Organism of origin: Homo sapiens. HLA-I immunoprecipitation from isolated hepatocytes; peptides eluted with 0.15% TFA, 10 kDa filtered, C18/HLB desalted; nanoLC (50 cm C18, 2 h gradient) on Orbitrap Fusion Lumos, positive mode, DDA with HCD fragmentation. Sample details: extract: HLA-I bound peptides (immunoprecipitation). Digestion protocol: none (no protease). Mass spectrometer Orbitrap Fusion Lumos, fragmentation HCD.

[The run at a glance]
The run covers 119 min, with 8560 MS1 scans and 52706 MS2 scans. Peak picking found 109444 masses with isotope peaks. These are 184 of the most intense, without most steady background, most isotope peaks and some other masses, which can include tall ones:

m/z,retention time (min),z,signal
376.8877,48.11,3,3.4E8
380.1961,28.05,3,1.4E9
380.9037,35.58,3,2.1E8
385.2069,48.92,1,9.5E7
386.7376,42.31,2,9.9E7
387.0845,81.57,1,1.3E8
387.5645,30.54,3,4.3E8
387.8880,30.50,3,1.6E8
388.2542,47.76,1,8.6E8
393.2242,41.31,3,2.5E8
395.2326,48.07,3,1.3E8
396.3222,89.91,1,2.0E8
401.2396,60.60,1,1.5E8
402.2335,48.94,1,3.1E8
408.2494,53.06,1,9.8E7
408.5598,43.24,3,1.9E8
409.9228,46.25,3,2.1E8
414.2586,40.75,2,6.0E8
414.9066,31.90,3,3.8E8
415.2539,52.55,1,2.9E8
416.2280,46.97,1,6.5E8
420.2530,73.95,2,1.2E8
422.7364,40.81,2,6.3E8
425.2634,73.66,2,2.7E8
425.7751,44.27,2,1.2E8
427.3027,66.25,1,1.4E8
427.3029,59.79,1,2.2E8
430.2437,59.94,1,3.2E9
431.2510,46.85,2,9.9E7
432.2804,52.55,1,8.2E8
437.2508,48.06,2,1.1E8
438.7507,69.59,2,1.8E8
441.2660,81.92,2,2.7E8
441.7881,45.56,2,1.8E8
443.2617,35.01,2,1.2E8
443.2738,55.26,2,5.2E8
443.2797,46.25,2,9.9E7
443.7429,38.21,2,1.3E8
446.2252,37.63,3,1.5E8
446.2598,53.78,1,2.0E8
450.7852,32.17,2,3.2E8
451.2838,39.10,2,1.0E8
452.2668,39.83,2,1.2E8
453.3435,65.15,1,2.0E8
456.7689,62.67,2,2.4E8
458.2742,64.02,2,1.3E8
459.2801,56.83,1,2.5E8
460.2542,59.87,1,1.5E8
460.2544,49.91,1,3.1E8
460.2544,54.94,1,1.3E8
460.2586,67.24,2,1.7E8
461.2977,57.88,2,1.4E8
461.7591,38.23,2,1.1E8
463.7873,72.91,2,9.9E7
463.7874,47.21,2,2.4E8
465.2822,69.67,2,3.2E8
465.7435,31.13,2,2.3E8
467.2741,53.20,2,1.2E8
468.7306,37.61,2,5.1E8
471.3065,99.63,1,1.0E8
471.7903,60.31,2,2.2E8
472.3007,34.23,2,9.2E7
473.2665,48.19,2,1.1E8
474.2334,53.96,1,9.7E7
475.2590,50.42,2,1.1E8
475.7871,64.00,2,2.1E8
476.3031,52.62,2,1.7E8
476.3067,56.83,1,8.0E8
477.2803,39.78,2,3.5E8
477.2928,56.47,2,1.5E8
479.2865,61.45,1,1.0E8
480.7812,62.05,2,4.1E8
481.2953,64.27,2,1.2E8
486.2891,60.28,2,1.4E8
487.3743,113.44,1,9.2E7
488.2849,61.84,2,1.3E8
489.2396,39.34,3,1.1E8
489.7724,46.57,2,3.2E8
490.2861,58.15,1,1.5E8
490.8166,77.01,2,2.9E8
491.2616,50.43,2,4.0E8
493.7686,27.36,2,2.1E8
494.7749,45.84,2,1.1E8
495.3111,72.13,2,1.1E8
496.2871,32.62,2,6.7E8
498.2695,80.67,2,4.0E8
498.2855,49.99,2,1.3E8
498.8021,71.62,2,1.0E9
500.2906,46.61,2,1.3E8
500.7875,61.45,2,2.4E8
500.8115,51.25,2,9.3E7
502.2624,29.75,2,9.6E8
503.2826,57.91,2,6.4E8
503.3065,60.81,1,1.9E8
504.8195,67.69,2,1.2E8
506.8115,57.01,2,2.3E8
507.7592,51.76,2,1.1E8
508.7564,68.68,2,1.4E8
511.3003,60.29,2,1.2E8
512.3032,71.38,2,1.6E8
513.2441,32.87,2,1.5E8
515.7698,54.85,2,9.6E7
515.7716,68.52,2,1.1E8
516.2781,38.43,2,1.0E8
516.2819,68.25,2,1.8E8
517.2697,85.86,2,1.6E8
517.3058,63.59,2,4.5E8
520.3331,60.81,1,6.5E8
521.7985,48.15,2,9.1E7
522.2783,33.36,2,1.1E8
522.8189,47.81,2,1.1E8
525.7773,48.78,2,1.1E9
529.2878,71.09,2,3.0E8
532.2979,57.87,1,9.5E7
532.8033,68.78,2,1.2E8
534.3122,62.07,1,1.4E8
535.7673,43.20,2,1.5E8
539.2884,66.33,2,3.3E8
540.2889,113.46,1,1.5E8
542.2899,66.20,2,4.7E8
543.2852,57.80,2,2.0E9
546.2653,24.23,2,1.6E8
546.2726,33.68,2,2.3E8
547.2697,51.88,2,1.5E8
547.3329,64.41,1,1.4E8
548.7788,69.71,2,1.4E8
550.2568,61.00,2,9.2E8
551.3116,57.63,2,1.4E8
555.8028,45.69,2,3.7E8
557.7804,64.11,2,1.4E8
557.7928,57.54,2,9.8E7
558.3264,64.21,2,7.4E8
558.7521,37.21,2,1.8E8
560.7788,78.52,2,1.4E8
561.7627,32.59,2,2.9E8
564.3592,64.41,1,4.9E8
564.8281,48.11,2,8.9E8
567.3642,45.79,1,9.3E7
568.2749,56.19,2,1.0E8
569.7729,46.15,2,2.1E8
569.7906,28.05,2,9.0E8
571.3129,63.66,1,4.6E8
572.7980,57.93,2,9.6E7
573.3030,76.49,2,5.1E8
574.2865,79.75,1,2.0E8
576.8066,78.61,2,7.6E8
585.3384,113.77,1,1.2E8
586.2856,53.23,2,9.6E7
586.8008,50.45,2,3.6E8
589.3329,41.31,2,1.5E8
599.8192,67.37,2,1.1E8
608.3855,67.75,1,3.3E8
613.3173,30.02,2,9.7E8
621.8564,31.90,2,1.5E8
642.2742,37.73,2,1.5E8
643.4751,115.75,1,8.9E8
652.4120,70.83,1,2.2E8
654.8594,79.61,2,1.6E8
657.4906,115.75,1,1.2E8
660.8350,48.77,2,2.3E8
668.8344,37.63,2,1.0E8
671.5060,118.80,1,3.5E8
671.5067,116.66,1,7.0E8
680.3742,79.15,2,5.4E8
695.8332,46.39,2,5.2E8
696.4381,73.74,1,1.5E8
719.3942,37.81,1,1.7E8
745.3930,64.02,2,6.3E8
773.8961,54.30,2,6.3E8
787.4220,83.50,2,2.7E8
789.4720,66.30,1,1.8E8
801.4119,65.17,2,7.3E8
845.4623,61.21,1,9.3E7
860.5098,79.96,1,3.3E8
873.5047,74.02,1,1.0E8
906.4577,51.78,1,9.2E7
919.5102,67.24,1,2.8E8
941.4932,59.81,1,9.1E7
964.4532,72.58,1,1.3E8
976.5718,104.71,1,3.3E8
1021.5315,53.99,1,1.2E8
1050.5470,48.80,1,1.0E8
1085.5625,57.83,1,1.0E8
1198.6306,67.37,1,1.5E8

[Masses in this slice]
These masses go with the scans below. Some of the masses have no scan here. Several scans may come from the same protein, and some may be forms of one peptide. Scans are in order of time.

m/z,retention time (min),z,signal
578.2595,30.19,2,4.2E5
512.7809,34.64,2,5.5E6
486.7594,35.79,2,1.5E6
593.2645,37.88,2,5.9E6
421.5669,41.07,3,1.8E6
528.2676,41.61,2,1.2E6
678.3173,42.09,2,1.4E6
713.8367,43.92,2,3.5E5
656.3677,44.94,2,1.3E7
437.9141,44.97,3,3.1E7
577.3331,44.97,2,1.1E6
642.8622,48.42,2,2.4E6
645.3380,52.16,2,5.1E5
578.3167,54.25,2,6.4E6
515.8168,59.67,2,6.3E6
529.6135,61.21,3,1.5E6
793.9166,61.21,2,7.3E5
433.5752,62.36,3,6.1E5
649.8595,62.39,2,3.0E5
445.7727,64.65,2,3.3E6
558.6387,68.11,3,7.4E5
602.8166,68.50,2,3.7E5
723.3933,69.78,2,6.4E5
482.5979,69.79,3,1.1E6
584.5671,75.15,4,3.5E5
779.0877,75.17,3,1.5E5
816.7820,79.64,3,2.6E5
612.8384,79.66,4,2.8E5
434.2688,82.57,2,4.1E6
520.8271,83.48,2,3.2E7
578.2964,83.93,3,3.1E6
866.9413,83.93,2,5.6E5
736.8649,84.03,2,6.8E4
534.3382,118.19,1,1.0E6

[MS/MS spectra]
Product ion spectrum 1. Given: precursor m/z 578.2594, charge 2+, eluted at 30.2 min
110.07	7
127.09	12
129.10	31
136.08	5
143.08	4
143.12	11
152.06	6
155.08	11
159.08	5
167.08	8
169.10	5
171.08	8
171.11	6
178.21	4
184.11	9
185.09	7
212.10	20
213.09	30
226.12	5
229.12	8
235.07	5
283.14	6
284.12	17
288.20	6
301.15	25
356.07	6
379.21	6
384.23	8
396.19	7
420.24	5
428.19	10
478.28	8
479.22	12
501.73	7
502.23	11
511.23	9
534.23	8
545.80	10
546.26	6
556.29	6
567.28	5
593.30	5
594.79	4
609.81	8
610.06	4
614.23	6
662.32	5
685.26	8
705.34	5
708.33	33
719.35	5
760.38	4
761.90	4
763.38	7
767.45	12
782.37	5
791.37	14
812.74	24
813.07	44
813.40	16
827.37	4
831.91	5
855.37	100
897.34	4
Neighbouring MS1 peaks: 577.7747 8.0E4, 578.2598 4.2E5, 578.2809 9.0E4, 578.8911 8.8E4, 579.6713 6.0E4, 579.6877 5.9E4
What it could be:
- AVAHVDDM(+15.99)PNA, 99%
Protein: Hemoglobin subunit alpha (HBA1, P69905) (or a close relative)
Fragment assignments:
m/z 855.37: b8
m/z 708.33: b7
m/z 301.15: y3
m/z 284.12: y3-17
m/z 791.37: b8-64
m/z 143.12: a2
m/z 428.19: b8^2
m/z 534.23: y10-17^2
m/z 478.28: b5
m/z 110.07: imm H
m/z 283.14: y3-18
m/z 379.21: b4
m/z 546.26: p-64^2
m/z 171.11: b2
m/z 593.30: b6
m/z 897.34: y8-17
m/z 827.37: a8

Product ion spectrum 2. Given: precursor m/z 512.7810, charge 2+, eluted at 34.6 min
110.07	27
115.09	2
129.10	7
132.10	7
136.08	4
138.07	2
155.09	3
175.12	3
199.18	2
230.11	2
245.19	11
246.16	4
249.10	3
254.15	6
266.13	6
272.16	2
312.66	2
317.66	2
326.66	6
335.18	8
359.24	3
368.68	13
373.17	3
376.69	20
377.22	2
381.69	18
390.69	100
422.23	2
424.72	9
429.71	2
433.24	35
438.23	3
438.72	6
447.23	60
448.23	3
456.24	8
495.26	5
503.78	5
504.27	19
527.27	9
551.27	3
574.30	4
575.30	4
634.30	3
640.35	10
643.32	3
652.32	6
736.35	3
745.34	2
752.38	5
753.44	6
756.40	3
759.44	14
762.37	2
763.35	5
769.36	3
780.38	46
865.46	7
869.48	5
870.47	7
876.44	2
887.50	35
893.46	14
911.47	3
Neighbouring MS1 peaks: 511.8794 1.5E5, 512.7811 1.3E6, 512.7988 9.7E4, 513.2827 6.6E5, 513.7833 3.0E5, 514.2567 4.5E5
What it could be:
- HQRETQLI, 99%
Protein: Zinc finger protein 624 (ZNF624, Q9P2J8)
Fragment assignments:
m/z 390.69: b6^2
m/z 447.23: b7^2
m/z 780.38: b6
m/z 887.50: y7
m/z 110.07: imm H
m/z 504.27: p-17^2
m/z 381.69: b6-18^2
m/z 759.44: y6
m/z 893.46: b7
m/z 245.19: y2
m/z 865.46: a7
m/z 870.47: y7-17
m/z 132.10: y1
m/z 652.32: b5
m/z 438.72: b7-17^2
m/z 326.66: b5^2
m/z 266.13: b2
m/z 503.78: p-18^2
m/z 763.35: b6-17
m/z 752.38: a6
m/z 869.48: y7-18
m/z 438.23: b7-18^2
m/z 551.27: b4
m/z 634.30: b5-18
m/z 249.10: b2-17
m/z 317.66: b5-18^2
m/z 230.11: internal-TQ
m/z 876.44: b7-17
m/z 422.23: b3
m/z 762.37: b6-18

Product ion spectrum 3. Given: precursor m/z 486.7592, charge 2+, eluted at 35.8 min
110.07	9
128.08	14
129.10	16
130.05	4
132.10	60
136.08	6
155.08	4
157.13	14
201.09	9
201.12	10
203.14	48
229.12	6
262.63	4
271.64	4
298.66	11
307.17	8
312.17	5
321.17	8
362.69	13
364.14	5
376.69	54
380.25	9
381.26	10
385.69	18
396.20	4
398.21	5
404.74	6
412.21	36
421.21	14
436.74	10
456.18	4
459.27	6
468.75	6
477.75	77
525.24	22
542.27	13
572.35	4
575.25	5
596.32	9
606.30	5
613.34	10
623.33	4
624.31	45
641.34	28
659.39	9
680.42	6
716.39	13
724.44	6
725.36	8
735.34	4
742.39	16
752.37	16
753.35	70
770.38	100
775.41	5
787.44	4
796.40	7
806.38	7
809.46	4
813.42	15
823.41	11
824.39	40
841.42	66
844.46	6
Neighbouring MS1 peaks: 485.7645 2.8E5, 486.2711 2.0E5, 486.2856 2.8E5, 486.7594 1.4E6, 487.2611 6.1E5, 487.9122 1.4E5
What it could be:
- QQREVEAI, 99%
Protein: Pecanex-like protein 1 (PCNX1, Q96RV3) (or a close relative)
Fragment assignments:
m/z 770.38: b6
m/z 477.75: p-18^2
m/z 753.35: b6-17
m/z 841.42: b7
m/z 132.10: y1
m/z 376.69: b6-18^2
m/z 203.14: y2
m/z 624.31: b5-17
m/z 824.39: b7-17
m/z 412.21: b7-18^2
m/z 641.34: b5
m/z 525.24: b4-17
m/z 385.69: b6^2
m/z 752.37: b6-18
m/z 742.39: a6
m/z 813.42: a7
m/z 421.21: b7^2
m/z 542.27: b4
m/z 716.39: y6
m/z 823.41: b7-18
m/z 613.34: a5
m/z 201.12: internal-EV-28
m/z 201.09: internal-EA
m/z 321.17: b5^2
m/z 844.46: y7
m/z 229.12: internal-EV
m/z 312.17: b5-18^2
m/z 262.63: b4-18^2
m/z 271.64: b4^2
m/z 623.33: b5-18
m/z 396.20: b3-17

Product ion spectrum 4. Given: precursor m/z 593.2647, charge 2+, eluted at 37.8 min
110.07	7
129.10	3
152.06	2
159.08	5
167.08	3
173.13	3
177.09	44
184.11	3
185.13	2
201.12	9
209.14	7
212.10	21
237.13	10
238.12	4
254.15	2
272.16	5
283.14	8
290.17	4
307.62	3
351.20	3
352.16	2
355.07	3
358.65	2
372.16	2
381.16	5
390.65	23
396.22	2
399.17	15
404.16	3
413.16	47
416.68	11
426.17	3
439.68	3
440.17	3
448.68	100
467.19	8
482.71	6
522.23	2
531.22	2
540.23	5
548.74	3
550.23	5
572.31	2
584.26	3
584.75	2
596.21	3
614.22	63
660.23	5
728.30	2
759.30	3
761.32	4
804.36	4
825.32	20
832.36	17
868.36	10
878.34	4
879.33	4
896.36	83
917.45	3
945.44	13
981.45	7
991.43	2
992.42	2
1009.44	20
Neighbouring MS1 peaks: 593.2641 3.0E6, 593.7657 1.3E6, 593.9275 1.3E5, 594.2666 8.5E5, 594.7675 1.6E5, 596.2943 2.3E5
What it could be:
- HVDDM(+15.99)PNALSA, 99%
Protein: Hemoglobin subunit alpha (HBA1, P69905) (or a close relative)
Fragment assignments:
m/z 448.68: b8^2
m/z 896.36: b8
m/z 614.22: b5
m/z 413.16: b7^2
m/z 177.09: y2
m/z 212.10: internal-PN
m/z 1009.44: b9
m/z 825.32: b7
m/z 832.36: b8-64
m/z 945.44: b9-64
m/z 237.13: b2
m/z 868.36: a8
m/z 201.12: internal-LS
m/z 467.19: b4
m/z 283.14: internal-PNA
m/z 209.14: a2
m/z 110.07: imm H
m/z 981.45: a9
m/z 272.16: y3-18
m/z 550.23: b5-64
m/z 159.08: y2-18
m/z 540.23: b10-17^2
m/z 290.17: y3
m/z 761.32: b7-64
m/z 879.33: b8-17
m/z 878.34: b8-18
m/z 584.26: p-18^2
m/z 307.62: b5^2
m/z 404.16: b7-18^2
m/z 440.17: b8-17^2
m/z 548.74: b10^2
m/z 596.21: b5-18
m/z 184.11: internal-PN-28
m/z 173.13: internal-LS-28
m/z 439.68: b8-18^2
m/z 396.22: internal-PNAL
m/z 572.31: y6
m/z 185.13: internal-AL
m/z 352.16: b3
m/z 992.42: b9-17
m/z 991.43: b9-18
m/z 584.75: p-17^2

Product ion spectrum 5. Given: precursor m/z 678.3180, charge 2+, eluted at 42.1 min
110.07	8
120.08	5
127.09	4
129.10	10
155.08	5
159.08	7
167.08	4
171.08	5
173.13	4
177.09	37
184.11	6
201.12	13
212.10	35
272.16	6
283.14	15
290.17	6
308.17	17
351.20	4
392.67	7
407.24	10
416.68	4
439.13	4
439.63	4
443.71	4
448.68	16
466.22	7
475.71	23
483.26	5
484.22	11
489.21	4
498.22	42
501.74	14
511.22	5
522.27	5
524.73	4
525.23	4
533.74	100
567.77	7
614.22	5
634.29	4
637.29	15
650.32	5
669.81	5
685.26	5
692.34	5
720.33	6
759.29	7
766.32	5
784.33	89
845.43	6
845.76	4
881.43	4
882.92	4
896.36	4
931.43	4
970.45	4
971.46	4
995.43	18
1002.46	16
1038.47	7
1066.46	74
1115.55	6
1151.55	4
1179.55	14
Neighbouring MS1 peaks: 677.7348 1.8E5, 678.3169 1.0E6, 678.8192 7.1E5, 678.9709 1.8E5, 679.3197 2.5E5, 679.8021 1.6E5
Against scan 4, the neutral mass is about 170.11 Da heavier. Shared peaks include that scan's y2 and y3. Moved by the same mass, divided by the ion's charge: that scan's b2 to 407.24 (b4 here), b3 to 522.27 (b5 here), b4 to 637.29 (b6 here), b5 to 784.33 (b7 here), b5^2 to 392.67 (b7^2 here).
What it could be:
- VAHVDDM(+15.99)PNALSA, 99%
Protein: Hemoglobin subunit alpha (HBA1, P69905) (or a close relative)
Fragment assignments:
m/z 533.74: b10^2
m/z 784.33: b7
m/z 1066.46: b10
m/z 498.22: b9^2
m/z 177.09: y2
m/z 212.10: internal-PN
m/z 995.43: b9
m/z 308.17: b3
m/z 1002.46: b10-64
m/z 637.29: b6
m/z 283.14: internal-PNA
m/z 1179.55: b11
m/z 201.12: internal-LS
m/z 407.24: b4
m/z 110.07: imm H
m/z 1038.47: a10
m/z 159.08: y2-18
m/z 392.67: b7^2
m/z 184.11: internal-PN-28
m/z 720.33: b7-64
m/z 290.17: y3
m/z 272.16: y3-18
m/z 1115.55: b11-64
m/z 522.27: b5
m/z 766.32: b7-18
m/z 483.26: internal-PNALS
m/z 669.81: p-17^2
m/z 173.13: internal-LS-28
m/z 931.43: b9-64
m/z 525.23: b10-18^2 13C
m/z 1151.55: a11
m/z 524.73: b10-18^2
m/z 489.21: b9-18^2

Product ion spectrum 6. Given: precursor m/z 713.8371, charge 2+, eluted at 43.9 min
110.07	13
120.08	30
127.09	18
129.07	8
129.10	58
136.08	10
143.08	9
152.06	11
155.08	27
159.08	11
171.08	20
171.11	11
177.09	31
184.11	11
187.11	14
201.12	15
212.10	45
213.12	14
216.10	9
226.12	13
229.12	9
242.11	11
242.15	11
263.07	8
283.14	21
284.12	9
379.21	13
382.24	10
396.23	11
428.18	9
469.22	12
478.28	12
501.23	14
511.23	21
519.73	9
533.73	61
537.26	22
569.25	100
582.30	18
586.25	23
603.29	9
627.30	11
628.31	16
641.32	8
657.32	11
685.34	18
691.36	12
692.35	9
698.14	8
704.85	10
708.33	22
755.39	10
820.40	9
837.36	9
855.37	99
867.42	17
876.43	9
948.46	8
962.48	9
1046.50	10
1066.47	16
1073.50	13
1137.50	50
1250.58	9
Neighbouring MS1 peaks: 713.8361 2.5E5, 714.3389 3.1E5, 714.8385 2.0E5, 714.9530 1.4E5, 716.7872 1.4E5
Relative to scan 5, this peptide measures about 71.04 Da heavier. The peaks in common include that scan's y2. Moved by the same mass, divided by the ion's charge: that scan's b3 to 379.21 (b4 here), b4 to 478.28 (b5 here), b6 to 708.33 (b7 here), b7 to 855.37 (b8 here), b7^2 to 428.18 (b8^2 here).
What it could be:
- AVAHVDDM(+15.99)PNALSA, 99%
Protein: Hemoglobin subunit alpha (HBA1, P69905) (or a close relative)
Fragment assignments:
m/z 569.25: b11^2
m/z 855.37: b8
m/z 533.73: b10^2
m/z 1137.50: b11
m/z 212.10: internal-PN
m/z 177.09: y2
m/z 708.33: b7
m/z 283.14: internal-PNA
m/z 1066.47: b10
m/z 201.12: internal-LS
m/z 110.07: imm H
m/z 379.21: b4
m/z 1073.50: b11-64
m/z 478.28: b5
m/z 242.15: b3
m/z 159.08: y2-18
m/z 184.11: internal-PN-28
m/z 171.11: b2
m/z 396.23: internal-PNAL
m/z 428.18: b8^2
m/z 1250.58: b12
m/z 837.36: b8-18
m/z 263.07: internal-DM(+15.99)

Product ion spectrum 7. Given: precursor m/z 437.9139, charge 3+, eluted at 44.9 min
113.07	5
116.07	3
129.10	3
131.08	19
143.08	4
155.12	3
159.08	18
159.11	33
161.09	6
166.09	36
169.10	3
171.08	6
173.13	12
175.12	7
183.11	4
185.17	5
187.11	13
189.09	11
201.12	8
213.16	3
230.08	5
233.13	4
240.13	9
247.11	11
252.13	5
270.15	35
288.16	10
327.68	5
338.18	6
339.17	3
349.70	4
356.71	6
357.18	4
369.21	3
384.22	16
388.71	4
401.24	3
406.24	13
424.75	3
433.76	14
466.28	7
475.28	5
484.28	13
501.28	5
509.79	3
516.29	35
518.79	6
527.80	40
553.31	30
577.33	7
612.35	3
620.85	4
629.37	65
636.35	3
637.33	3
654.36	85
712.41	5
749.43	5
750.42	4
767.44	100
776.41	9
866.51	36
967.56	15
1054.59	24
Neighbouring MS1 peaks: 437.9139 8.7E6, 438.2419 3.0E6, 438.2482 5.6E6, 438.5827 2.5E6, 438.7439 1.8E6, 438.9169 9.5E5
What it could be:
- ASVSTVLTSKYR, 99%
Protein: Hemoglobin subunit alpha (HBA1, P69905) (or a close relative)
Fragment assignments:
m/z 767.44: y6
m/z 654.36: y5
m/z 527.80: y9^2
m/z 866.51: y7
m/z 270.15: internal-VST-18
m/z 159.11: internal-SV-28
m/z 553.31: y4
m/z 1054.59: y9
m/z 131.08: a2
m/z 159.08: b2
m/z 384.22: y6^2
m/z 967.56: y8
m/z 433.76: y7^2
m/z 484.28: y8^2
m/z 187.11: internal-SV
m/z 173.13: internal-TV-28
m/z 189.09: internal-ST
m/z 288.16: internal-VST
m/z 240.13: b3-18
m/z 201.12: internal-TV
m/z 466.28: y3
m/z 175.12: y1
m/z 577.33: y10^2
m/z 518.79: y9-18^2
m/z 338.18: y2
m/z 161.09: internal-ST-28
m/z 171.08: internal-ST-18
m/z 327.68: y5^2
m/z 475.28: y8-18^2
m/z 185.17: internal-VL-28
m/z 749.43: y6-18
m/z 183.11: internal-TV-18
m/z 750.42: y6-17
m/z 620.85: y11^2
m/z 637.33: y5-17
m/z 424.75: y7-18^2
m/z 169.10: internal-SV-18
m/z 213.16: internal-VL
m/z 401.24: internal-STVL
m/z 636.35: y5-18

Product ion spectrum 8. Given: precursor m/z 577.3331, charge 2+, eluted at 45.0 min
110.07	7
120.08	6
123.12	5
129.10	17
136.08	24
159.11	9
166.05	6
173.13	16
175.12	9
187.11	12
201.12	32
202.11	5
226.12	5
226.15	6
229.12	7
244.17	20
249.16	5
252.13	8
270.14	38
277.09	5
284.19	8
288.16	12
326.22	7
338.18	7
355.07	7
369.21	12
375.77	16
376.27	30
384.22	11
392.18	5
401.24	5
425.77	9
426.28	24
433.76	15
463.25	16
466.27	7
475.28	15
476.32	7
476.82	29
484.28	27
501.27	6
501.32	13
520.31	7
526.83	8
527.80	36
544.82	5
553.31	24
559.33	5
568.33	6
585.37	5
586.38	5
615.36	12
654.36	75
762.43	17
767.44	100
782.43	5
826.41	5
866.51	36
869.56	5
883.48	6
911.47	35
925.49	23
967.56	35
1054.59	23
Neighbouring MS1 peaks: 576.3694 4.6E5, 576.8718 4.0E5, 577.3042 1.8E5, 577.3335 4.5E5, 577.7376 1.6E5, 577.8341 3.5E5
Relative to scan 7, this peptide measures about 158.07 Da lighter. The peaks in common include scan 7's y6, y6^2, y7, y7^2, y8, y8^2, y9 and y9^2.
What it could be:
- VSTVLTSKYR, 99%
Protein: Hemoglobin subunit alpha (HBA1, P69905) (or a close relative)
Fragment assignments:
m/z 767.44: y6
m/z 654.36: y5
m/z 270.14: b3-18
m/z 866.51: y7
m/z 527.80: y9^2
m/z 967.56: y8
m/z 201.12: internal-TV
m/z 484.28: y8^2
m/z 136.08: imm Y
m/z 553.31: y4
m/z 1054.59: y9
m/z 173.13: internal-TV-28
m/z 475.28: y8-18^2
m/z 433.76: y7^2
m/z 369.21: b4-18
m/z 288.16: b3
m/z 187.11: b2
m/z 384.22: y6^2
m/z 159.11: a2
m/z 175.12: y1
m/z 338.18: y2
m/z 466.27: y3
m/z 568.33: p-18^2
m/z 401.24: internal-STVL
Probable second peptide in the scan: DIYFNPKTR, charge 2, m/z 577.31; its peaks: b2 229.12, b3 392.18, y4 501.32, y5 615.36, y6 762.43, y7 925.49

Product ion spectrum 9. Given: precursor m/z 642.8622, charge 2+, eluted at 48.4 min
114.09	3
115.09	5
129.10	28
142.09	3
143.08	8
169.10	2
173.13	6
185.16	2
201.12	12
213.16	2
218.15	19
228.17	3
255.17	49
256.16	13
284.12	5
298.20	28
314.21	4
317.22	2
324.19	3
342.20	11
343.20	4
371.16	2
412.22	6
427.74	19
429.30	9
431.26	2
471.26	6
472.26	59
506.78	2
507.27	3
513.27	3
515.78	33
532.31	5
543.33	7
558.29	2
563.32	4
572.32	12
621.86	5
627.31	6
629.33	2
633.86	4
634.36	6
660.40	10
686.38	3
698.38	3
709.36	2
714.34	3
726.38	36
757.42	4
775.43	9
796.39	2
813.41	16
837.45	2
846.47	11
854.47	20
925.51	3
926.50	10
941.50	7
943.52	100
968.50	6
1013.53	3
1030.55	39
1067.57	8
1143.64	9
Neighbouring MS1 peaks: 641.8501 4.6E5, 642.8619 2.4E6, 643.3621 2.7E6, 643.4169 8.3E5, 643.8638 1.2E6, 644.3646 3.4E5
What it could be:
- (+42.01)-VLSPADKTNVKA, 99%
Protein: Hemoglobin subunit alpha (HBA1, P69905) (or a close relative)
Fragment assignments:
m/z 943.52: y9
m/z 472.26: y9^2
m/z 255.17: b2
m/z 1030.55: y10
m/z 515.78: y10^2
m/z 218.15: y2
m/z 572.32: y11^2
m/z 201.12: y2-17
m/z 342.20: b3
m/z 846.47: y8
m/z 660.40: y6
m/z 926.50: y9-17
m/z 1143.64: y11
m/z 775.43: y7
m/z 1067.57: b10
m/z 627.31: internal-PADKTN
m/z 968.50: b9
m/z 412.22: internal-PADK
m/z 532.31: y5
m/z 284.12: internal-PAD
m/z 563.32: y11-18^2
m/z 757.42: y7-18
m/z 633.86: p-18^2
m/z 314.21: a3
m/z 114.09: a1
m/z 513.27: internal-PADKT
m/z 925.51: y9-18
m/z 507.27: y10-17^2
m/z 228.17: internal-VK
m/z 324.19: b3-18
m/z 142.09: b1
m/z 1013.53: y10-17
m/z 169.10: internal-PA
m/z 506.78: y10-18^2
m/z 317.22: y3
m/z 431.26: y4
m/z 371.16: internal-SPAD

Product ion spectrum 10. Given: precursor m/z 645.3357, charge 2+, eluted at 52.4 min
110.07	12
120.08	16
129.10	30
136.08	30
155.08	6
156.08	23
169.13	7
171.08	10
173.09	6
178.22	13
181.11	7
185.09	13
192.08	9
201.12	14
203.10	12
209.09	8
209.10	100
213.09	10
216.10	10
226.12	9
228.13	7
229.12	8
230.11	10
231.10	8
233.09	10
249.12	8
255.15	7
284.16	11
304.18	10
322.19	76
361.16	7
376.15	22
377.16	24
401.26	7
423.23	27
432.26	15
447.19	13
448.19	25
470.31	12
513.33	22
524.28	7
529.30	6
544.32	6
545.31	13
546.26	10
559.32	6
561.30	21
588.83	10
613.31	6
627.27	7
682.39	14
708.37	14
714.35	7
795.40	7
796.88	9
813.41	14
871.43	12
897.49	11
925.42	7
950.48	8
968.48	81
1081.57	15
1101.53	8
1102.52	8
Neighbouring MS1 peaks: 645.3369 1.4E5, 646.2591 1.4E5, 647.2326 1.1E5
What it could be:
- AHLPAEFTPAVH, 98%
Protein: Hemoglobin subunit alpha (HBA1, P69905) (or a close relative)
Fragment assignments:
m/z 209.10: b2
m/z 968.48: y9
m/z 322.19: b3
m/z 423.23: y4
m/z 156.08: y1
m/z 120.08: imm F
m/z 1081.57: y10
m/z 871.43: y8
m/z 110.07: imm H
m/z 304.18: b3-18
m/z 546.26: internal-PAEFT
m/z 950.48: y9-18
m/z 249.12: internal-FT
m/z 181.11: a2
m/z 255.15: y2
m/z 524.28: y5

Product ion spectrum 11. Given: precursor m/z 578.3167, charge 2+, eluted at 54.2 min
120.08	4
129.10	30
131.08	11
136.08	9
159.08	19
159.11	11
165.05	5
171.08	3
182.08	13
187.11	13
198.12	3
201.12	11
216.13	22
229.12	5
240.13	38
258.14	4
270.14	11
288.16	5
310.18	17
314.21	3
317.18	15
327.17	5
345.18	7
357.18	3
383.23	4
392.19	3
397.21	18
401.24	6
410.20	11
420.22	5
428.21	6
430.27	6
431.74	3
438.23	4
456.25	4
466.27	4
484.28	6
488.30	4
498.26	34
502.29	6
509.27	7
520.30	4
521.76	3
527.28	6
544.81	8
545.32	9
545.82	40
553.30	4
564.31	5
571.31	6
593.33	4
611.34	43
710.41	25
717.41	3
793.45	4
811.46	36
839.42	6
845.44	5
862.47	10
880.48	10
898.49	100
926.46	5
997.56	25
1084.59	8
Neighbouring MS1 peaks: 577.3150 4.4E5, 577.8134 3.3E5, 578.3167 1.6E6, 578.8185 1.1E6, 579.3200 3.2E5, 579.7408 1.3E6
Against scan 7, this peptide measures about 156.10 Da lighter. The peaks in common include scan 7's b2. Shifted by that mass: scan 7's y2 to 182.08 (y1 here), y3 to 310.18 (y2 here), y4 to 397.21 (y3 here), y5 to 498.26 (y4 here), y6 to 611.34 (y5 here).
What it could be:
- ASVSTVLTSKY, 99%
Protein: Hemoglobin subunit alpha (HBA1, P69905) (or a close relative)
Fragment assignments:
m/z 898.49: y8
m/z 611.34: y5
m/z 240.13: b3-18
m/z 811.46: y7
m/z 498.26: y4
m/z 710.41: y6
m/z 997.56: y9
m/z 216.13: internal-SK
m/z 159.08: b2
m/z 397.21: y3
m/z 310.18: y2
m/z 317.18: a4
m/z 187.11: internal-SV
m/z 182.08: y1
m/z 159.11: internal-SV-28
m/z 270.14: internal-VST-18
m/z 131.08: a2
m/z 201.12: internal-TV
m/z 880.48: y8-18
m/z 136.08: imm Y
m/z 1084.59: y10
m/z 345.18: b4
m/z 430.27: internal-LTSK
m/z 428.21: b5-18
m/z 527.28: b6-18
m/z 401.24: internal-STVL
m/z 327.17: b4-18
m/z 288.16: internal-VST
m/z 258.14: b3
m/z 593.33: y5-18
m/z 793.45: y7-18
m/z 198.12: internal-SK-18
m/z 314.21: internal-TVL

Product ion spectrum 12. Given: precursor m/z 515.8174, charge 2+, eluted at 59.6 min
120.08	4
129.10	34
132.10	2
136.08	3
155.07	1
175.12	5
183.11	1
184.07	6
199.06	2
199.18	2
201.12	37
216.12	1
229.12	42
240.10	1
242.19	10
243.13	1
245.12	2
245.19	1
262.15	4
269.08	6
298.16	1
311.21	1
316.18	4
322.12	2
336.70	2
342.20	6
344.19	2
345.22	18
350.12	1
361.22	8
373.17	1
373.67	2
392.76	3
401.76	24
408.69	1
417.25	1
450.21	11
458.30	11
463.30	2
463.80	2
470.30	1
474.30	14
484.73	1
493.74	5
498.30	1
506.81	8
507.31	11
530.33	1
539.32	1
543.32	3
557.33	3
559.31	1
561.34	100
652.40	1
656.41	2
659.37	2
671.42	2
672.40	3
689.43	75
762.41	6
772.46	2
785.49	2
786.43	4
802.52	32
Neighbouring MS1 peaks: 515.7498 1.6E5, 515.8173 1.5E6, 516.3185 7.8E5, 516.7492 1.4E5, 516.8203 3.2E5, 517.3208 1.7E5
What it could be:
- DLLKSIVSR, 99%
Protein: Intron Large complex component GCFC2 (GCFC2, P16383)
Fragment assignments:
m/z 561.34: y5
m/z 689.43: y6
m/z 229.12: b2
m/z 201.12: a2
m/z 802.52: y7
m/z 401.76: y7^2
m/z 345.22: y6^2
m/z 474.30: y4
m/z 507.31: p-17^2
m/z 458.30: y8^2
m/z 242.19: internal-LK
m/z 361.22: y3
m/z 506.81: p-18^2
m/z 342.20: b3
m/z 175.12: y1
m/z 262.15: y2
m/z 392.76: y7-18^2
m/z 557.33: b5
m/z 543.32: y5-18
m/z 672.40: y6-17
m/z 336.70: y6-17^2
m/z 245.12: y2-17
m/z 671.42: y6-18
m/z 785.49: y7-17
m/z 344.19: y3-17
m/z 470.30: b4
m/z 539.32: b5-18
m/z 652.40: b6-18

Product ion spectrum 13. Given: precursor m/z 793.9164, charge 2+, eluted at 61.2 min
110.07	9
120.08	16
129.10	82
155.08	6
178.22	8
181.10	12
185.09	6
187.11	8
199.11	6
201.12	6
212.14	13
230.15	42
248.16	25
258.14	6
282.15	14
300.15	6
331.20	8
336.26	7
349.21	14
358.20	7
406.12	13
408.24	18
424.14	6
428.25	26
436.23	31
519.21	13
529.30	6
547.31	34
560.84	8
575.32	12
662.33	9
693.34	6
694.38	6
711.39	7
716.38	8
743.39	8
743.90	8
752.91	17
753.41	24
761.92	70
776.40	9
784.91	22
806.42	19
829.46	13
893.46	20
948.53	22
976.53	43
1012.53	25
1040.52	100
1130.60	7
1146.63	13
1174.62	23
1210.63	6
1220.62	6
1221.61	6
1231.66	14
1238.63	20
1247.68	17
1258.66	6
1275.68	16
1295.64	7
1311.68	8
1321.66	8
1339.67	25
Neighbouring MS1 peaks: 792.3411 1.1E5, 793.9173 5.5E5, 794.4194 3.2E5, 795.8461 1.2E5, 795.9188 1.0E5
What it could be:
- LERM(+15.99)FLSFPTTKT, 99%
Protein: Hemoglobin subunit alpha (HBA1, P69905) (or a close relative)
Fragment assignments:
m/z 1040.52: b8
m/z 761.92: p-64^2
m/z 976.53: b8-64
m/z 230.15: y2-18
m/z 547.31: y5
m/z 428.25: internal-PTTK
m/z 248.16: y2
m/z 1012.53: a8
m/z 1339.67: b11
m/z 1174.62: b10-64
m/z 784.91: p-18^2
m/z 1238.63: b10
m/z 893.46: b7
m/z 806.42: b6
m/z 120.08: imm F
m/z 1275.68: b11-64
m/z 282.15: internal-PTT-18
m/z 349.21: y3
m/z 829.46: b7-64
m/z 1311.68: a11
m/z 331.20: y3-18
m/z 1321.66: b11-18
m/z 300.15: internal-PTT
m/z 1210.63: a10
m/z 693.34: b5
m/z 694.38: y6
m/z 1220.62: b10-18
m/z 529.30: y5-18

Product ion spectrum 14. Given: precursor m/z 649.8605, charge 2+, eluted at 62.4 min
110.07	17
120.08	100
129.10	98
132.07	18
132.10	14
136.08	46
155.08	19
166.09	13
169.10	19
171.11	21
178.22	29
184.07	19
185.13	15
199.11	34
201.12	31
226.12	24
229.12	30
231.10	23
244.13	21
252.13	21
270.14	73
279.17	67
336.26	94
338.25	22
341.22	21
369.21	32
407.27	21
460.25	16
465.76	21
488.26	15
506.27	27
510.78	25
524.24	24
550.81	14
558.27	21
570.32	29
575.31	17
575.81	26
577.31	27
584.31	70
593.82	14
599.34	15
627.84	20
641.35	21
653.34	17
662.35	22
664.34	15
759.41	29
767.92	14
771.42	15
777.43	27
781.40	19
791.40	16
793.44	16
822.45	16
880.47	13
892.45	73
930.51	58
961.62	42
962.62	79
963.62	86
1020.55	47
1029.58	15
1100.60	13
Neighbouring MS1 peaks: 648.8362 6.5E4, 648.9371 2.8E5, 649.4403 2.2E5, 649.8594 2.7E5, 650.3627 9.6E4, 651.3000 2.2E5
What it could be:
- TPAVHASLDKFL, 99%
Protein: Hemoglobin subunit alpha (HBA1, P69905) (or a close relative)
Fragment assignments:
m/z 120.08: imm F
m/z 892.45: b9
m/z 270.14: b3
m/z 584.31: b11^2
m/z 279.17: y2
m/z 930.51: y8
m/z 1020.55: b10
m/z 199.11: b2
m/z 369.21: b4
m/z 201.12: internal-SL
m/z 229.12: internal-LD
m/z 759.41: b8-18
m/z 506.27: b5
m/z 777.43: b8
m/z 577.31: b6
m/z 575.81: b11-17^2
m/z 510.78: b10^2
m/z 407.27: y3
m/z 341.22: a4
m/z 465.76: y8^2
m/z 171.11: a2
m/z 641.35: p-17^2
m/z 252.13: b3-18
m/z 244.13: internal-DK
m/z 169.10: internal-PA
m/z 110.07: imm H
m/z 575.31: b11-18^2
m/z 793.44: y7
m/z 599.34: y11^2
m/z 664.34: b7
m/z 1029.58: y9
m/z 488.26: b5-18
m/z 132.10: y1
m/z 550.81: y10^2
m/z 1100.60: y10

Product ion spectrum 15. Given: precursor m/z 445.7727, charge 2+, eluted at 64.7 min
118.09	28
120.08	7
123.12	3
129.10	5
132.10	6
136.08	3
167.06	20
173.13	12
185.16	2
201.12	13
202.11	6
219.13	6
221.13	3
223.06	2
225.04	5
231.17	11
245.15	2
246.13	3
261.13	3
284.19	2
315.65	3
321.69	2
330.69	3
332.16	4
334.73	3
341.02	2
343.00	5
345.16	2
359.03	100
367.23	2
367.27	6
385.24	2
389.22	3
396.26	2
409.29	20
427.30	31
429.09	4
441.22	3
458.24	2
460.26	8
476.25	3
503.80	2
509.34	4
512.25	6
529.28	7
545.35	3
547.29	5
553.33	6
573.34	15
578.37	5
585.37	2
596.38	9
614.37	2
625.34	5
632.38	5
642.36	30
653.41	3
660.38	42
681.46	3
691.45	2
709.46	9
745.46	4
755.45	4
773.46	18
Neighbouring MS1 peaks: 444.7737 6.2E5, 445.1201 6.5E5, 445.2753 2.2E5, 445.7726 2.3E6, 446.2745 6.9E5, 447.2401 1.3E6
What it could be:
- KM(+15.99)LAISLV, 98%
Protein: G2/M phase-specific E3 ubiquitin-protein ligase (G2E3, Q7L622)
Fragment assignments:
m/z 660.38: b6
m/z 642.36: b6-18
m/z 118.09: y1
m/z 773.46: b7
m/z 573.34: b5
m/z 231.17: y2
m/z 709.46: b7-64
m/z 596.38: b6-64
m/z 460.26: b4
m/z 632.38: a6
m/z 509.34: b5-64
m/z 745.46: a7
m/z 332.16: internal-M(+15.99)LA
m/z 755.45: b7-18
m/z 545.35: a5
m/z 389.22: b3
m/z 330.69: b6^2
m/z 385.24: internal-LAIS
m/z 321.69: b6-18^2
m/z 396.26: b4-64

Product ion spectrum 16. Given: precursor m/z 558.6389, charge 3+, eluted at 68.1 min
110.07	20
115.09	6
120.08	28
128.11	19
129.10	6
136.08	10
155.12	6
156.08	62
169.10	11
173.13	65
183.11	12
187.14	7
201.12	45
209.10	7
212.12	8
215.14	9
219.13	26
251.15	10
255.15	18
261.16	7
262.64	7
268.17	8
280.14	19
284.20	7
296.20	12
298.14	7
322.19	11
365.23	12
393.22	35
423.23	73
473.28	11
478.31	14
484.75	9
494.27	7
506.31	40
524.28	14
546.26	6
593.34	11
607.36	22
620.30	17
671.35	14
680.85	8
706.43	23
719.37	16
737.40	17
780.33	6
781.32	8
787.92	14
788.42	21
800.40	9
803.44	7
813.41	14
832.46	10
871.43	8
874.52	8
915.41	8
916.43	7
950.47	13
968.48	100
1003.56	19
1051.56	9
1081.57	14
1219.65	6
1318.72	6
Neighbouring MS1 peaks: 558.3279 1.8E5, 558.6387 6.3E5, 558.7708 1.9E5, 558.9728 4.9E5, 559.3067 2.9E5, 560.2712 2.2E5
Relative to scan 10, the neutral mass is about 384.24 Da heavier. The peaks in common include that scan's y1, y2, y4, y5, y8, y9 and y10. Shifted by that mass: that scan's b2 to 593.34 (b6 here), b3 to 706.43 (b7 here).
What it could be:
- VTLAAHLPAEFTPAVH, 99%
Protein: Hemoglobin subunit alpha (HBA1, P69905) (or a close relative)
Fragment assignments:
m/z 968.48: y9
m/z 423.23: y4
m/z 173.13: a2
m/z 156.08: y1
m/z 201.12: b2
m/z 393.22: internal-LAAH
m/z 120.08: imm F
m/z 706.43: b7
m/z 788.42: y15^2 13C
m/z 110.07: imm H
m/z 1003.56: b10
m/z 280.14: internal-AAH
m/z 255.15: y2
m/z 737.40: y14^2
m/z 787.92: y15^2
m/z 1081.57: y10
m/z 671.35: y6
m/z 524.28: y5
m/z 950.47: y9-18
m/z 183.11: b2-18
m/z 296.20: b3-18
m/z 593.34: b6
m/z 322.19: internal-AHL
m/z 169.10: internal-PA
m/z 251.15: internal-HL
m/z 484.75: y9^2
m/z 800.40: y7
m/z 215.14: internal-TL
m/z 871.43: y8
m/z 268.17: internal-PAV
m/z 680.85: y13^2
m/z 874.52: b9
m/z 212.12: y4^2
m/z 187.14: internal-TL-28
m/z 209.10: internal-AH
m/z 262.64: y5^2
m/z 298.14: internal-PAE
m/z 546.26: internal-PAEFT

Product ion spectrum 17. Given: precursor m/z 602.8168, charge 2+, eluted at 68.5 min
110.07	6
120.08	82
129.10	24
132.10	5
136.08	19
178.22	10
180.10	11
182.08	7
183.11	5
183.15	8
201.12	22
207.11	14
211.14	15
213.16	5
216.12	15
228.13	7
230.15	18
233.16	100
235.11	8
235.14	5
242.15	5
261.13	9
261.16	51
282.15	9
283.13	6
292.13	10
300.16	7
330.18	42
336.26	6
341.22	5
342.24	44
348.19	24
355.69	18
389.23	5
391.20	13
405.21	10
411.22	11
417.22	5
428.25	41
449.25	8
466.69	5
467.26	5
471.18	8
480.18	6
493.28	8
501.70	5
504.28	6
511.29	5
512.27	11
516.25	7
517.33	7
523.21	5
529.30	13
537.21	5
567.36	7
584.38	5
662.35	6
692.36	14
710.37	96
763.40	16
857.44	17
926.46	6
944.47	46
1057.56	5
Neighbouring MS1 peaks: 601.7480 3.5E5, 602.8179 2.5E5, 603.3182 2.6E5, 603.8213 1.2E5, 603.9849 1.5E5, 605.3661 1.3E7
What it could be:
- FLSFPTTKTY, 99%
Protein: Hemoglobin subunit alpha (HBA1, P69905) (or a close relative)
Fragment assignments:
m/z 233.16: a2
m/z 710.37: y6
m/z 120.08: imm F
m/z 261.16: b2
m/z 944.47: y8
m/z 330.18: b3-18
m/z 428.25: internal-PTTK
m/z 348.19: b3
m/z 201.12: internal-LS
m/z 136.08: imm Y
m/z 230.15: internal-TK
m/z 355.69: y6^2
m/z 857.44: y7
m/z 207.11: internal-SF-28
m/z 692.36: y6-18
m/z 529.30: internal-PTTKT
m/z 512.27: y4
m/z 411.22: y3
m/z 282.15: internal-PTT-18
m/z 235.11: internal-SF
m/z 182.08: y1
m/z 300.16: internal-PTT
m/z 283.13: y2
m/z 926.46: y8-18
m/z 1057.56: y9
m/z 183.11: internal-LS-18

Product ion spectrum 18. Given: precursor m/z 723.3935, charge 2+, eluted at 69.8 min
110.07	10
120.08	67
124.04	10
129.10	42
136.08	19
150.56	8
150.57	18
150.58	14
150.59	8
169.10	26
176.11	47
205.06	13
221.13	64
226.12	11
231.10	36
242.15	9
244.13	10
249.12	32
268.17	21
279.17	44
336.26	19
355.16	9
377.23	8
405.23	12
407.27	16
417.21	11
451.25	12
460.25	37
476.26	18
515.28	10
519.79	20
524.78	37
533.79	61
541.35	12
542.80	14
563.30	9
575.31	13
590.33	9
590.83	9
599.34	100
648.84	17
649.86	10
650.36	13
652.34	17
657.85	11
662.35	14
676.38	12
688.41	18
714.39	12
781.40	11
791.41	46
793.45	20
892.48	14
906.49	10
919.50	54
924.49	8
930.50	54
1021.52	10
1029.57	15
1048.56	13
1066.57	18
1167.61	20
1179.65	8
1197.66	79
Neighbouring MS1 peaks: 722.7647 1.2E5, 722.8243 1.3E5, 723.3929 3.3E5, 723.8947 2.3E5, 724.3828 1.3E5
Relative to scan 14, this peptide measures about 147.07 Da heavier. The peaks in common include scan 14's y2, y3, y7, y8, y9 and y11^2. Moved by the same mass, divided by the ion's charge: that scan's b3 to 417.21 (b4 here), b8 to 924.49 (b9 here), b10 to 1167.61 (b11 here), b11^2 to 657.85 (b12^2 here).
What it could be:
- FTPAVHASLDKFL, 99%
Protein: Hemoglobin subunit alpha (HBA1, P69905) (or a close relative)
Fragment assignments:
m/z 599.34: y11^2
m/z 1197.66: y11
m/z 120.08: imm F
m/z 221.13: a2
m/z 930.50: y8
m/z 279.17: y2
m/z 249.12: b2
m/z 169.10: internal-PA
m/z 268.17: internal-PAV
m/z 1167.61: b11
m/z 793.45: y7
m/z 476.26: internal-PAVHA
m/z 648.84: b12-18^2
m/z 407.27: y3
m/z 1029.57: y9
m/z 575.31: b11-18^2
m/z 650.36: y12^2 13C
m/z 405.23: internal-PAVH
m/z 714.39: p-18^2
m/z 657.85: b12^2
m/z 417.21: b4
m/z 649.86: y12^2
m/z 244.13: internal-DK
m/z 110.07: imm H
m/z 906.49: b9-18
m/z 1021.52: b10-18
m/z 590.83: y11-18^2 13C
m/z 590.33: y11-18^2
m/z 563.30: internal-PAVHAS
m/z 924.49: b9
m/z 1179.65: y11-18

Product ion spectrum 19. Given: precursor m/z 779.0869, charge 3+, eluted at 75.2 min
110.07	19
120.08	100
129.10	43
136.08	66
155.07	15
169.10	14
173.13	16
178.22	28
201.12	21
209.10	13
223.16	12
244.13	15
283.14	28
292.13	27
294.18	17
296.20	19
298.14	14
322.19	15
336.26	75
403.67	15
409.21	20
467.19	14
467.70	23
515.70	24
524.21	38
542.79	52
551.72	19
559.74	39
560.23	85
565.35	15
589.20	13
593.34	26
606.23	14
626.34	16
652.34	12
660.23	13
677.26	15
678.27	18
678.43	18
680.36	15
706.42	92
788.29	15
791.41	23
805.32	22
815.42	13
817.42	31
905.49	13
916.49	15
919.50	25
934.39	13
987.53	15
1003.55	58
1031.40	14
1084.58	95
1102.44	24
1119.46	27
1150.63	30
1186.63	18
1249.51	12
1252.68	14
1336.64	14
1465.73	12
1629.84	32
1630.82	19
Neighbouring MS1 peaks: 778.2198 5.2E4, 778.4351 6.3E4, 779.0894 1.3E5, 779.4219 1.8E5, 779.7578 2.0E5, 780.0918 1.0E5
Compared with scan 16, the neutral mass is about 661.34 Da heavier. Shared peaks include that scan's b2, b6, b7 and b10. Moved by the same mass, divided by the ion's charge: scan 16's y1 to 817.42 (y7 here), y2 to 916.49 (y8 here), y4 to 1084.58 (y10 here), y4^2 to 542.79 (y10^2 here), y9 to 1629.84 (y15 here).
What it could be:
- VTLAAHLPAEFTPAVHASLDKF, 99%
Protein: Hemoglobin subunit alpha (HBA1, P69905) (or a close relative)
Fragment assignments:
m/z 120.08: imm F
m/z 1084.58: y10
m/z 706.42: b7
m/z 1003.55: b10
m/z 542.79: y10^2
m/z 1629.84: y15
m/z 817.42: y7
m/z 1150.63: b11
m/z 593.34: b6
m/z 201.12: b2
m/z 409.21: y3
m/z 110.07: imm H
m/z 296.20: b3-18
m/z 678.43: a7
m/z 294.18: y2
m/z 173.13: a2
m/z 626.34: b12^2
m/z 916.49: y8
m/z 680.36: y6
m/z 565.35: a6
m/z 244.13: internal-DK
m/z 322.19: internal-AHL
m/z 987.53: y9
m/z 169.10: internal-PA
m/z 298.14: internal-PAE
m/z 815.42: y15^2
m/z 209.10: internal-AH

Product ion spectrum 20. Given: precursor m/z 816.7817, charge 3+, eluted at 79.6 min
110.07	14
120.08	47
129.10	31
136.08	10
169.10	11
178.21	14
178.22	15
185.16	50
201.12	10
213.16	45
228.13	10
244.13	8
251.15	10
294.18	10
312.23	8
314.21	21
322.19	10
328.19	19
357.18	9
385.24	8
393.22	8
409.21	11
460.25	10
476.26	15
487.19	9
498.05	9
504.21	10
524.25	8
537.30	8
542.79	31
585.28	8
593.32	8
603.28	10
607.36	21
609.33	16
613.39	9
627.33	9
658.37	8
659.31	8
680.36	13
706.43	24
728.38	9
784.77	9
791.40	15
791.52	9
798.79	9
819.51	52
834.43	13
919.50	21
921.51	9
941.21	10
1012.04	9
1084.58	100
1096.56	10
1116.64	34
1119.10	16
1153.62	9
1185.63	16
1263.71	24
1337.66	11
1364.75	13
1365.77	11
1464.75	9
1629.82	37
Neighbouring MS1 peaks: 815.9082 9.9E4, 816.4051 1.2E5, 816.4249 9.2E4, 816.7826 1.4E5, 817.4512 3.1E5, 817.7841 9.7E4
Against scan 19, this peptide measures about 113.08 Da heavier. Shared peaks include that scan's y2, y3, y6, y10, y10^2 and y15. Shifted by that mass: that scan's b2 to 314.21 (b3 here), b6 to 706.43 (b7 here), b7 to 819.51 (b8 here), b10 to 1116.64 (b11 here), b11 to 1263.71 (b12 here).
What it could be:
- LVTLAAHLPAEFTPAVHASLDKF, 99%
Protein: Hemoglobin subunit alpha (HBA1, P69905) (or a close relative)
Fragment assignments:
m/z 1084.58: y10
m/z 819.51: b8
m/z 185.16: a2
m/z 120.08: imm F
m/z 213.16: b2
m/z 1629.82: y15
m/z 1116.64: b11
m/z 542.79: y10^2
m/z 1263.71: b12
m/z 706.43: b7
m/z 314.21: b3
m/z 1185.63: y11
m/z 609.33: y5
m/z 476.26: internal-PAVHA
m/z 110.07: imm H
m/z 680.36: y6
m/z 1364.75: b13
m/z 409.21: y3
m/z 169.10: internal-PA
m/z 201.12: internal-VT
m/z 322.19: internal-AHL
m/z 294.18: y2
m/z 251.15: internal-HL
m/z 244.13: internal-DK
m/z 593.32: y11^2
m/z 393.22: internal-LAAH
m/z 385.24: internal-VTLA

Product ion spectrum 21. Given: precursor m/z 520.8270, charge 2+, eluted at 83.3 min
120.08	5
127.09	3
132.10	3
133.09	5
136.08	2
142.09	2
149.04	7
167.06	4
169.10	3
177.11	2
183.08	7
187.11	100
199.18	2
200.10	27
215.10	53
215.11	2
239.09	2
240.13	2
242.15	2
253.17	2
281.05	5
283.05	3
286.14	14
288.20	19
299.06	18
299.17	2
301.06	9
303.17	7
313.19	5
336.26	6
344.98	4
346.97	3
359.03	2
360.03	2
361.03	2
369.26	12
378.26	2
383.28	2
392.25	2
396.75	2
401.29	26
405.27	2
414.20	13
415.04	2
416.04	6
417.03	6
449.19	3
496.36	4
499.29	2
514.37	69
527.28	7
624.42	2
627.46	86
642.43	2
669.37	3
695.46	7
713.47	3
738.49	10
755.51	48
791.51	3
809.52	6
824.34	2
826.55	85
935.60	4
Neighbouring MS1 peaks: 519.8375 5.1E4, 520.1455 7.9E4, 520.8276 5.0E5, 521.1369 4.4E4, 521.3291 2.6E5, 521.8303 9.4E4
What it could be:
- DVAQIIIRI, 99%
Protein: G2/M phase-specific E3 ubiquitin-protein ligase (G2E3, Q7L622)
Fragment assignments:
m/z 187.11: a2
m/z 627.46: y5
m/z 826.55: y7
m/z 514.37: y4
m/z 215.10: b2
m/z 755.51: y6
m/z 200.10: internal-AQ
m/z 401.29: y3
m/z 288.20: y2
m/z 286.14: b3
m/z 414.20: b4
m/z 738.49: y6-17
m/z 527.28: b5
m/z 809.52: y7-17
m/z 313.19: internal-AQI
m/z 496.36: y4-18
m/z 132.10: y1
m/z 378.26: y6^2
m/z 242.15: internal-QI
m/z 405.27: y7-17^2
m/z 299.17: internal-VAQ
m/z 499.29: a5
m/z 383.28: y3-18

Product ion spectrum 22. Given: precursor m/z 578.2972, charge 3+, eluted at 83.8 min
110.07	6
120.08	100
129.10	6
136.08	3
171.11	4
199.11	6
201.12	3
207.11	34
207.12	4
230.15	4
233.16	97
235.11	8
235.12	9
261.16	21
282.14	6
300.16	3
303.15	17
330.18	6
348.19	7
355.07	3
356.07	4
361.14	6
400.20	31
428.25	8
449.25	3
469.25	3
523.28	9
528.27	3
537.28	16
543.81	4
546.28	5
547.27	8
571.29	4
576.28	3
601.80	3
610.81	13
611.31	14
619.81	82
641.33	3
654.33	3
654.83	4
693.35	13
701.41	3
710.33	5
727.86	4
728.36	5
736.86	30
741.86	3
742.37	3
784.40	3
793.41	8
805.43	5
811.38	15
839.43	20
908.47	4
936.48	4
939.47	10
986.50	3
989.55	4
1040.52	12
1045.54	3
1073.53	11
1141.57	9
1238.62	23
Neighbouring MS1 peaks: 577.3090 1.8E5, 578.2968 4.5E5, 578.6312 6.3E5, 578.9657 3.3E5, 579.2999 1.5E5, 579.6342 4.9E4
Relative to scan 17, the neutral mass is about 528.25 Da heavier. Shared peaks include that scan's b2 and b3. Moved by the same mass: scan 17's y1 to 710.33 (y5 here), y2 to 811.38 (y6 here), y3 to 939.47 (y7 here), y4 to 1040.52 (y8 here), y6 to 1238.62 (y10 here).
What it could be:
- FLSFPTTKTYFPHF, 99%
Protein: Hemoglobin subunit alpha (HBA1, P69905) (or a close relative)
Fragment assignments:
m/z 120.08: imm F
m/z 233.16: a2
m/z 619.81: y10^2
m/z 207.11: internal-SF-28
m/z 400.20: y3
m/z 736.86: y12^2
m/z 1238.62: y10
m/z 261.16: b2
m/z 303.15: y2
m/z 811.38: y6
m/z 611.31: y10-18^2 13C
m/z 610.81: y10-18^2
m/z 1040.52: y8
m/z 939.47: y7
m/z 235.12: internal-PH
m/z 1141.57: y9
m/z 793.41: y13^2
m/z 428.25: internal-PTTK
m/z 547.27: y4
m/z 235.11: internal-SF
m/z 348.19: b3
m/z 199.11: internal-PT
m/z 282.14: internal-PTT-18
m/z 110.07: imm H
m/z 330.18: b3-18
m/z 710.33: y5
m/z 728.36: y12-18^2 13C
m/z 207.12: internal-PH-28
m/z 727.86: y12-18^2
m/z 230.15: internal-TK
m/z 171.11: internal-PT-28
m/z 571.29: y9^2
m/z 300.16: internal-PTT
m/z 201.12: internal-LS
m/z 784.40: b13^2
m/z 136.08: imm Y

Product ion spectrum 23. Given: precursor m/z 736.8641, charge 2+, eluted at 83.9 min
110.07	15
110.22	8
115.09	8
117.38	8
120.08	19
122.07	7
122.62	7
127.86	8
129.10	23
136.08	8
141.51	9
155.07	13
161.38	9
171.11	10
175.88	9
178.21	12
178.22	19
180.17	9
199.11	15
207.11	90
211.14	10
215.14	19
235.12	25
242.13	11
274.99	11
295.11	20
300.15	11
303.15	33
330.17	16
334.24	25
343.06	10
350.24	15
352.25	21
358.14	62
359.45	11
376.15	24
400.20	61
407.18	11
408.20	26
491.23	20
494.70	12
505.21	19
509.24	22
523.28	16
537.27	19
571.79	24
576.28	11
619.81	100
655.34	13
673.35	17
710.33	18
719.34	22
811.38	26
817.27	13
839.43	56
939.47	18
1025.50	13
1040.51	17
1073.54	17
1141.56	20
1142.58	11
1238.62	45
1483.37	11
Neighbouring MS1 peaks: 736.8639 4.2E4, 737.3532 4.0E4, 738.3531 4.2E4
Against scan 22, the neutral mass is about 260.16 Da lighter. The peaks in common include scan 22's y3, y5, y6, y7, y8, y9, y10 and y10^2.
What it could be:
- SFPTTKTYFPHF, 99%
Protein: Hemoglobin subunit alpha (HBA1, P69905) (or a close relative)
Fragment assignments:
m/z 619.81: y10^2
m/z 207.11: a2
m/z 400.20: y3
m/z 1238.62: y10
m/z 303.15: y2
m/z 408.20: internal-YFP
m/z 811.38: y6
m/z 509.24: internal-TYFP
m/z 1141.56: y9
m/z 537.27: b9^2
m/z 120.08: imm F
m/z 710.33: y5
m/z 939.47: y7
m/z 1040.51: y8
m/z 1073.54: b9
m/z 110.07: imm H
m/z 300.15: internal-PTT
m/z 136.08: imm Y

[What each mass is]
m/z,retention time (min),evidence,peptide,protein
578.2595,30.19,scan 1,AVAHVDDM(+15.99)PNA,HBA1 (or a close relative)
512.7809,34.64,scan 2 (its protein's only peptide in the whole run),HQRETQLI,ZNF624 (rests on one peptide)
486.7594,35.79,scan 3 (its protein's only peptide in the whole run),QQREVEAI,PCNX1 (or a close relative) (rests on one peptide)
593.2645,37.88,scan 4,HVDDM(+15.99)PNALSA,HBA1 (or a close relative)
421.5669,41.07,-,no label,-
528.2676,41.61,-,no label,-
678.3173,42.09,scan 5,VAHVDDM(+15.99)PNALSA,HBA1 (or a close relative)
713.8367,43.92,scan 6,AVAHVDDM(+15.99)PNALSA,HBA1 (or a close relative)
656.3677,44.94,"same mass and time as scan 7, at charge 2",ASVSTVLTSKYR,HBA1 (or a close relative)
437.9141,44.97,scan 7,ASVSTVLTSKYR,HBA1 (or a close relative)
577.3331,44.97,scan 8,VSTVLTSKYR,HBA1 (or a close relative)
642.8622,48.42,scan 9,(+42.01)-VLSPADKTNVKA,HBA1 (or a close relative)
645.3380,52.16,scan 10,AHLPAEFTPAVH,HBA1 (or a close relative)
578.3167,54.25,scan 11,ASVSTVLTSKY,HBA1 (or a close relative)
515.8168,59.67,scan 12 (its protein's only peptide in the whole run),DLLKSIVSR,GCFC2 (rests on one peptide)
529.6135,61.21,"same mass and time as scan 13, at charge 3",LERM(+15.99)FLSFPTTKT,HBA1 (or a close relative)
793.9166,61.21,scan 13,LERM(+15.99)FLSFPTTKT,HBA1 (or a close relative)
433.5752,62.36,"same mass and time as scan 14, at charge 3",TPAVHASLDKFL,HBA1 (or a close relative)
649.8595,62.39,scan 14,TPAVHASLDKFL,HBA1 (or a close relative)
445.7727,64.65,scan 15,KM(+15.99)LAISLV,G2E3
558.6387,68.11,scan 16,VTLAAHLPAEFTPAVH,HBA1 (or a close relative)
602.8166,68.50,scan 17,FLSFPTTKTY,HBA1 (or a close relative)
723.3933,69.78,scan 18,FTPAVHASLDKFL,HBA1 (or a close relative)
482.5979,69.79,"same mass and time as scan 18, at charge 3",FTPAVHASLDKFL,HBA1 (or a close relative)
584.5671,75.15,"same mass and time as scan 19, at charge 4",VTLAAHLPAEFTPAVHASLDKF,HBA1 (or a close relative)
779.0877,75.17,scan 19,VTLAAHLPAEFTPAVHASLDKF,HBA1 (or a close relative)
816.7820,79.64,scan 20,LVTLAAHLPAEFTPAVHASLDKF,HBA1 (or a close relative)
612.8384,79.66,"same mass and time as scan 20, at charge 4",LVTLAAHLPAEFTPAVHASLDKF,HBA1 (or a close relative)
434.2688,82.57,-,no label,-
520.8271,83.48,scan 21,DVAQIIIRI,G2E3
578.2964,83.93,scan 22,FLSFPTTKTYFPHF,HBA1 (or a close relative)
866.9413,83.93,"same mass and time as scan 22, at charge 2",FLSFPTTKTYFPHF,HBA1 (or a close relative)
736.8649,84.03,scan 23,SFPTTKTYFPHF,HBA1 (or a close relative)
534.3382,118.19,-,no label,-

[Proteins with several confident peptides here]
- Scans 1, 4, 5, 6, 7, 8, 9, 10, 11, 13, 14, 16, 17, 18, 19, 20, 22 and 23: 18 peptides of Hemoglobin subunit alpha (HBA1, P69905). These scans cover residues 2-13, 30-47, 70-83 and 107-142 of its 142 residues.
- Scans 15 and 21: 2 peptides of G2/M phase-specific E3 ubiquitin-protein ligase (G2E3, Q7L622). These scans cover residues 451-458 and 493-501 of its 706 residues.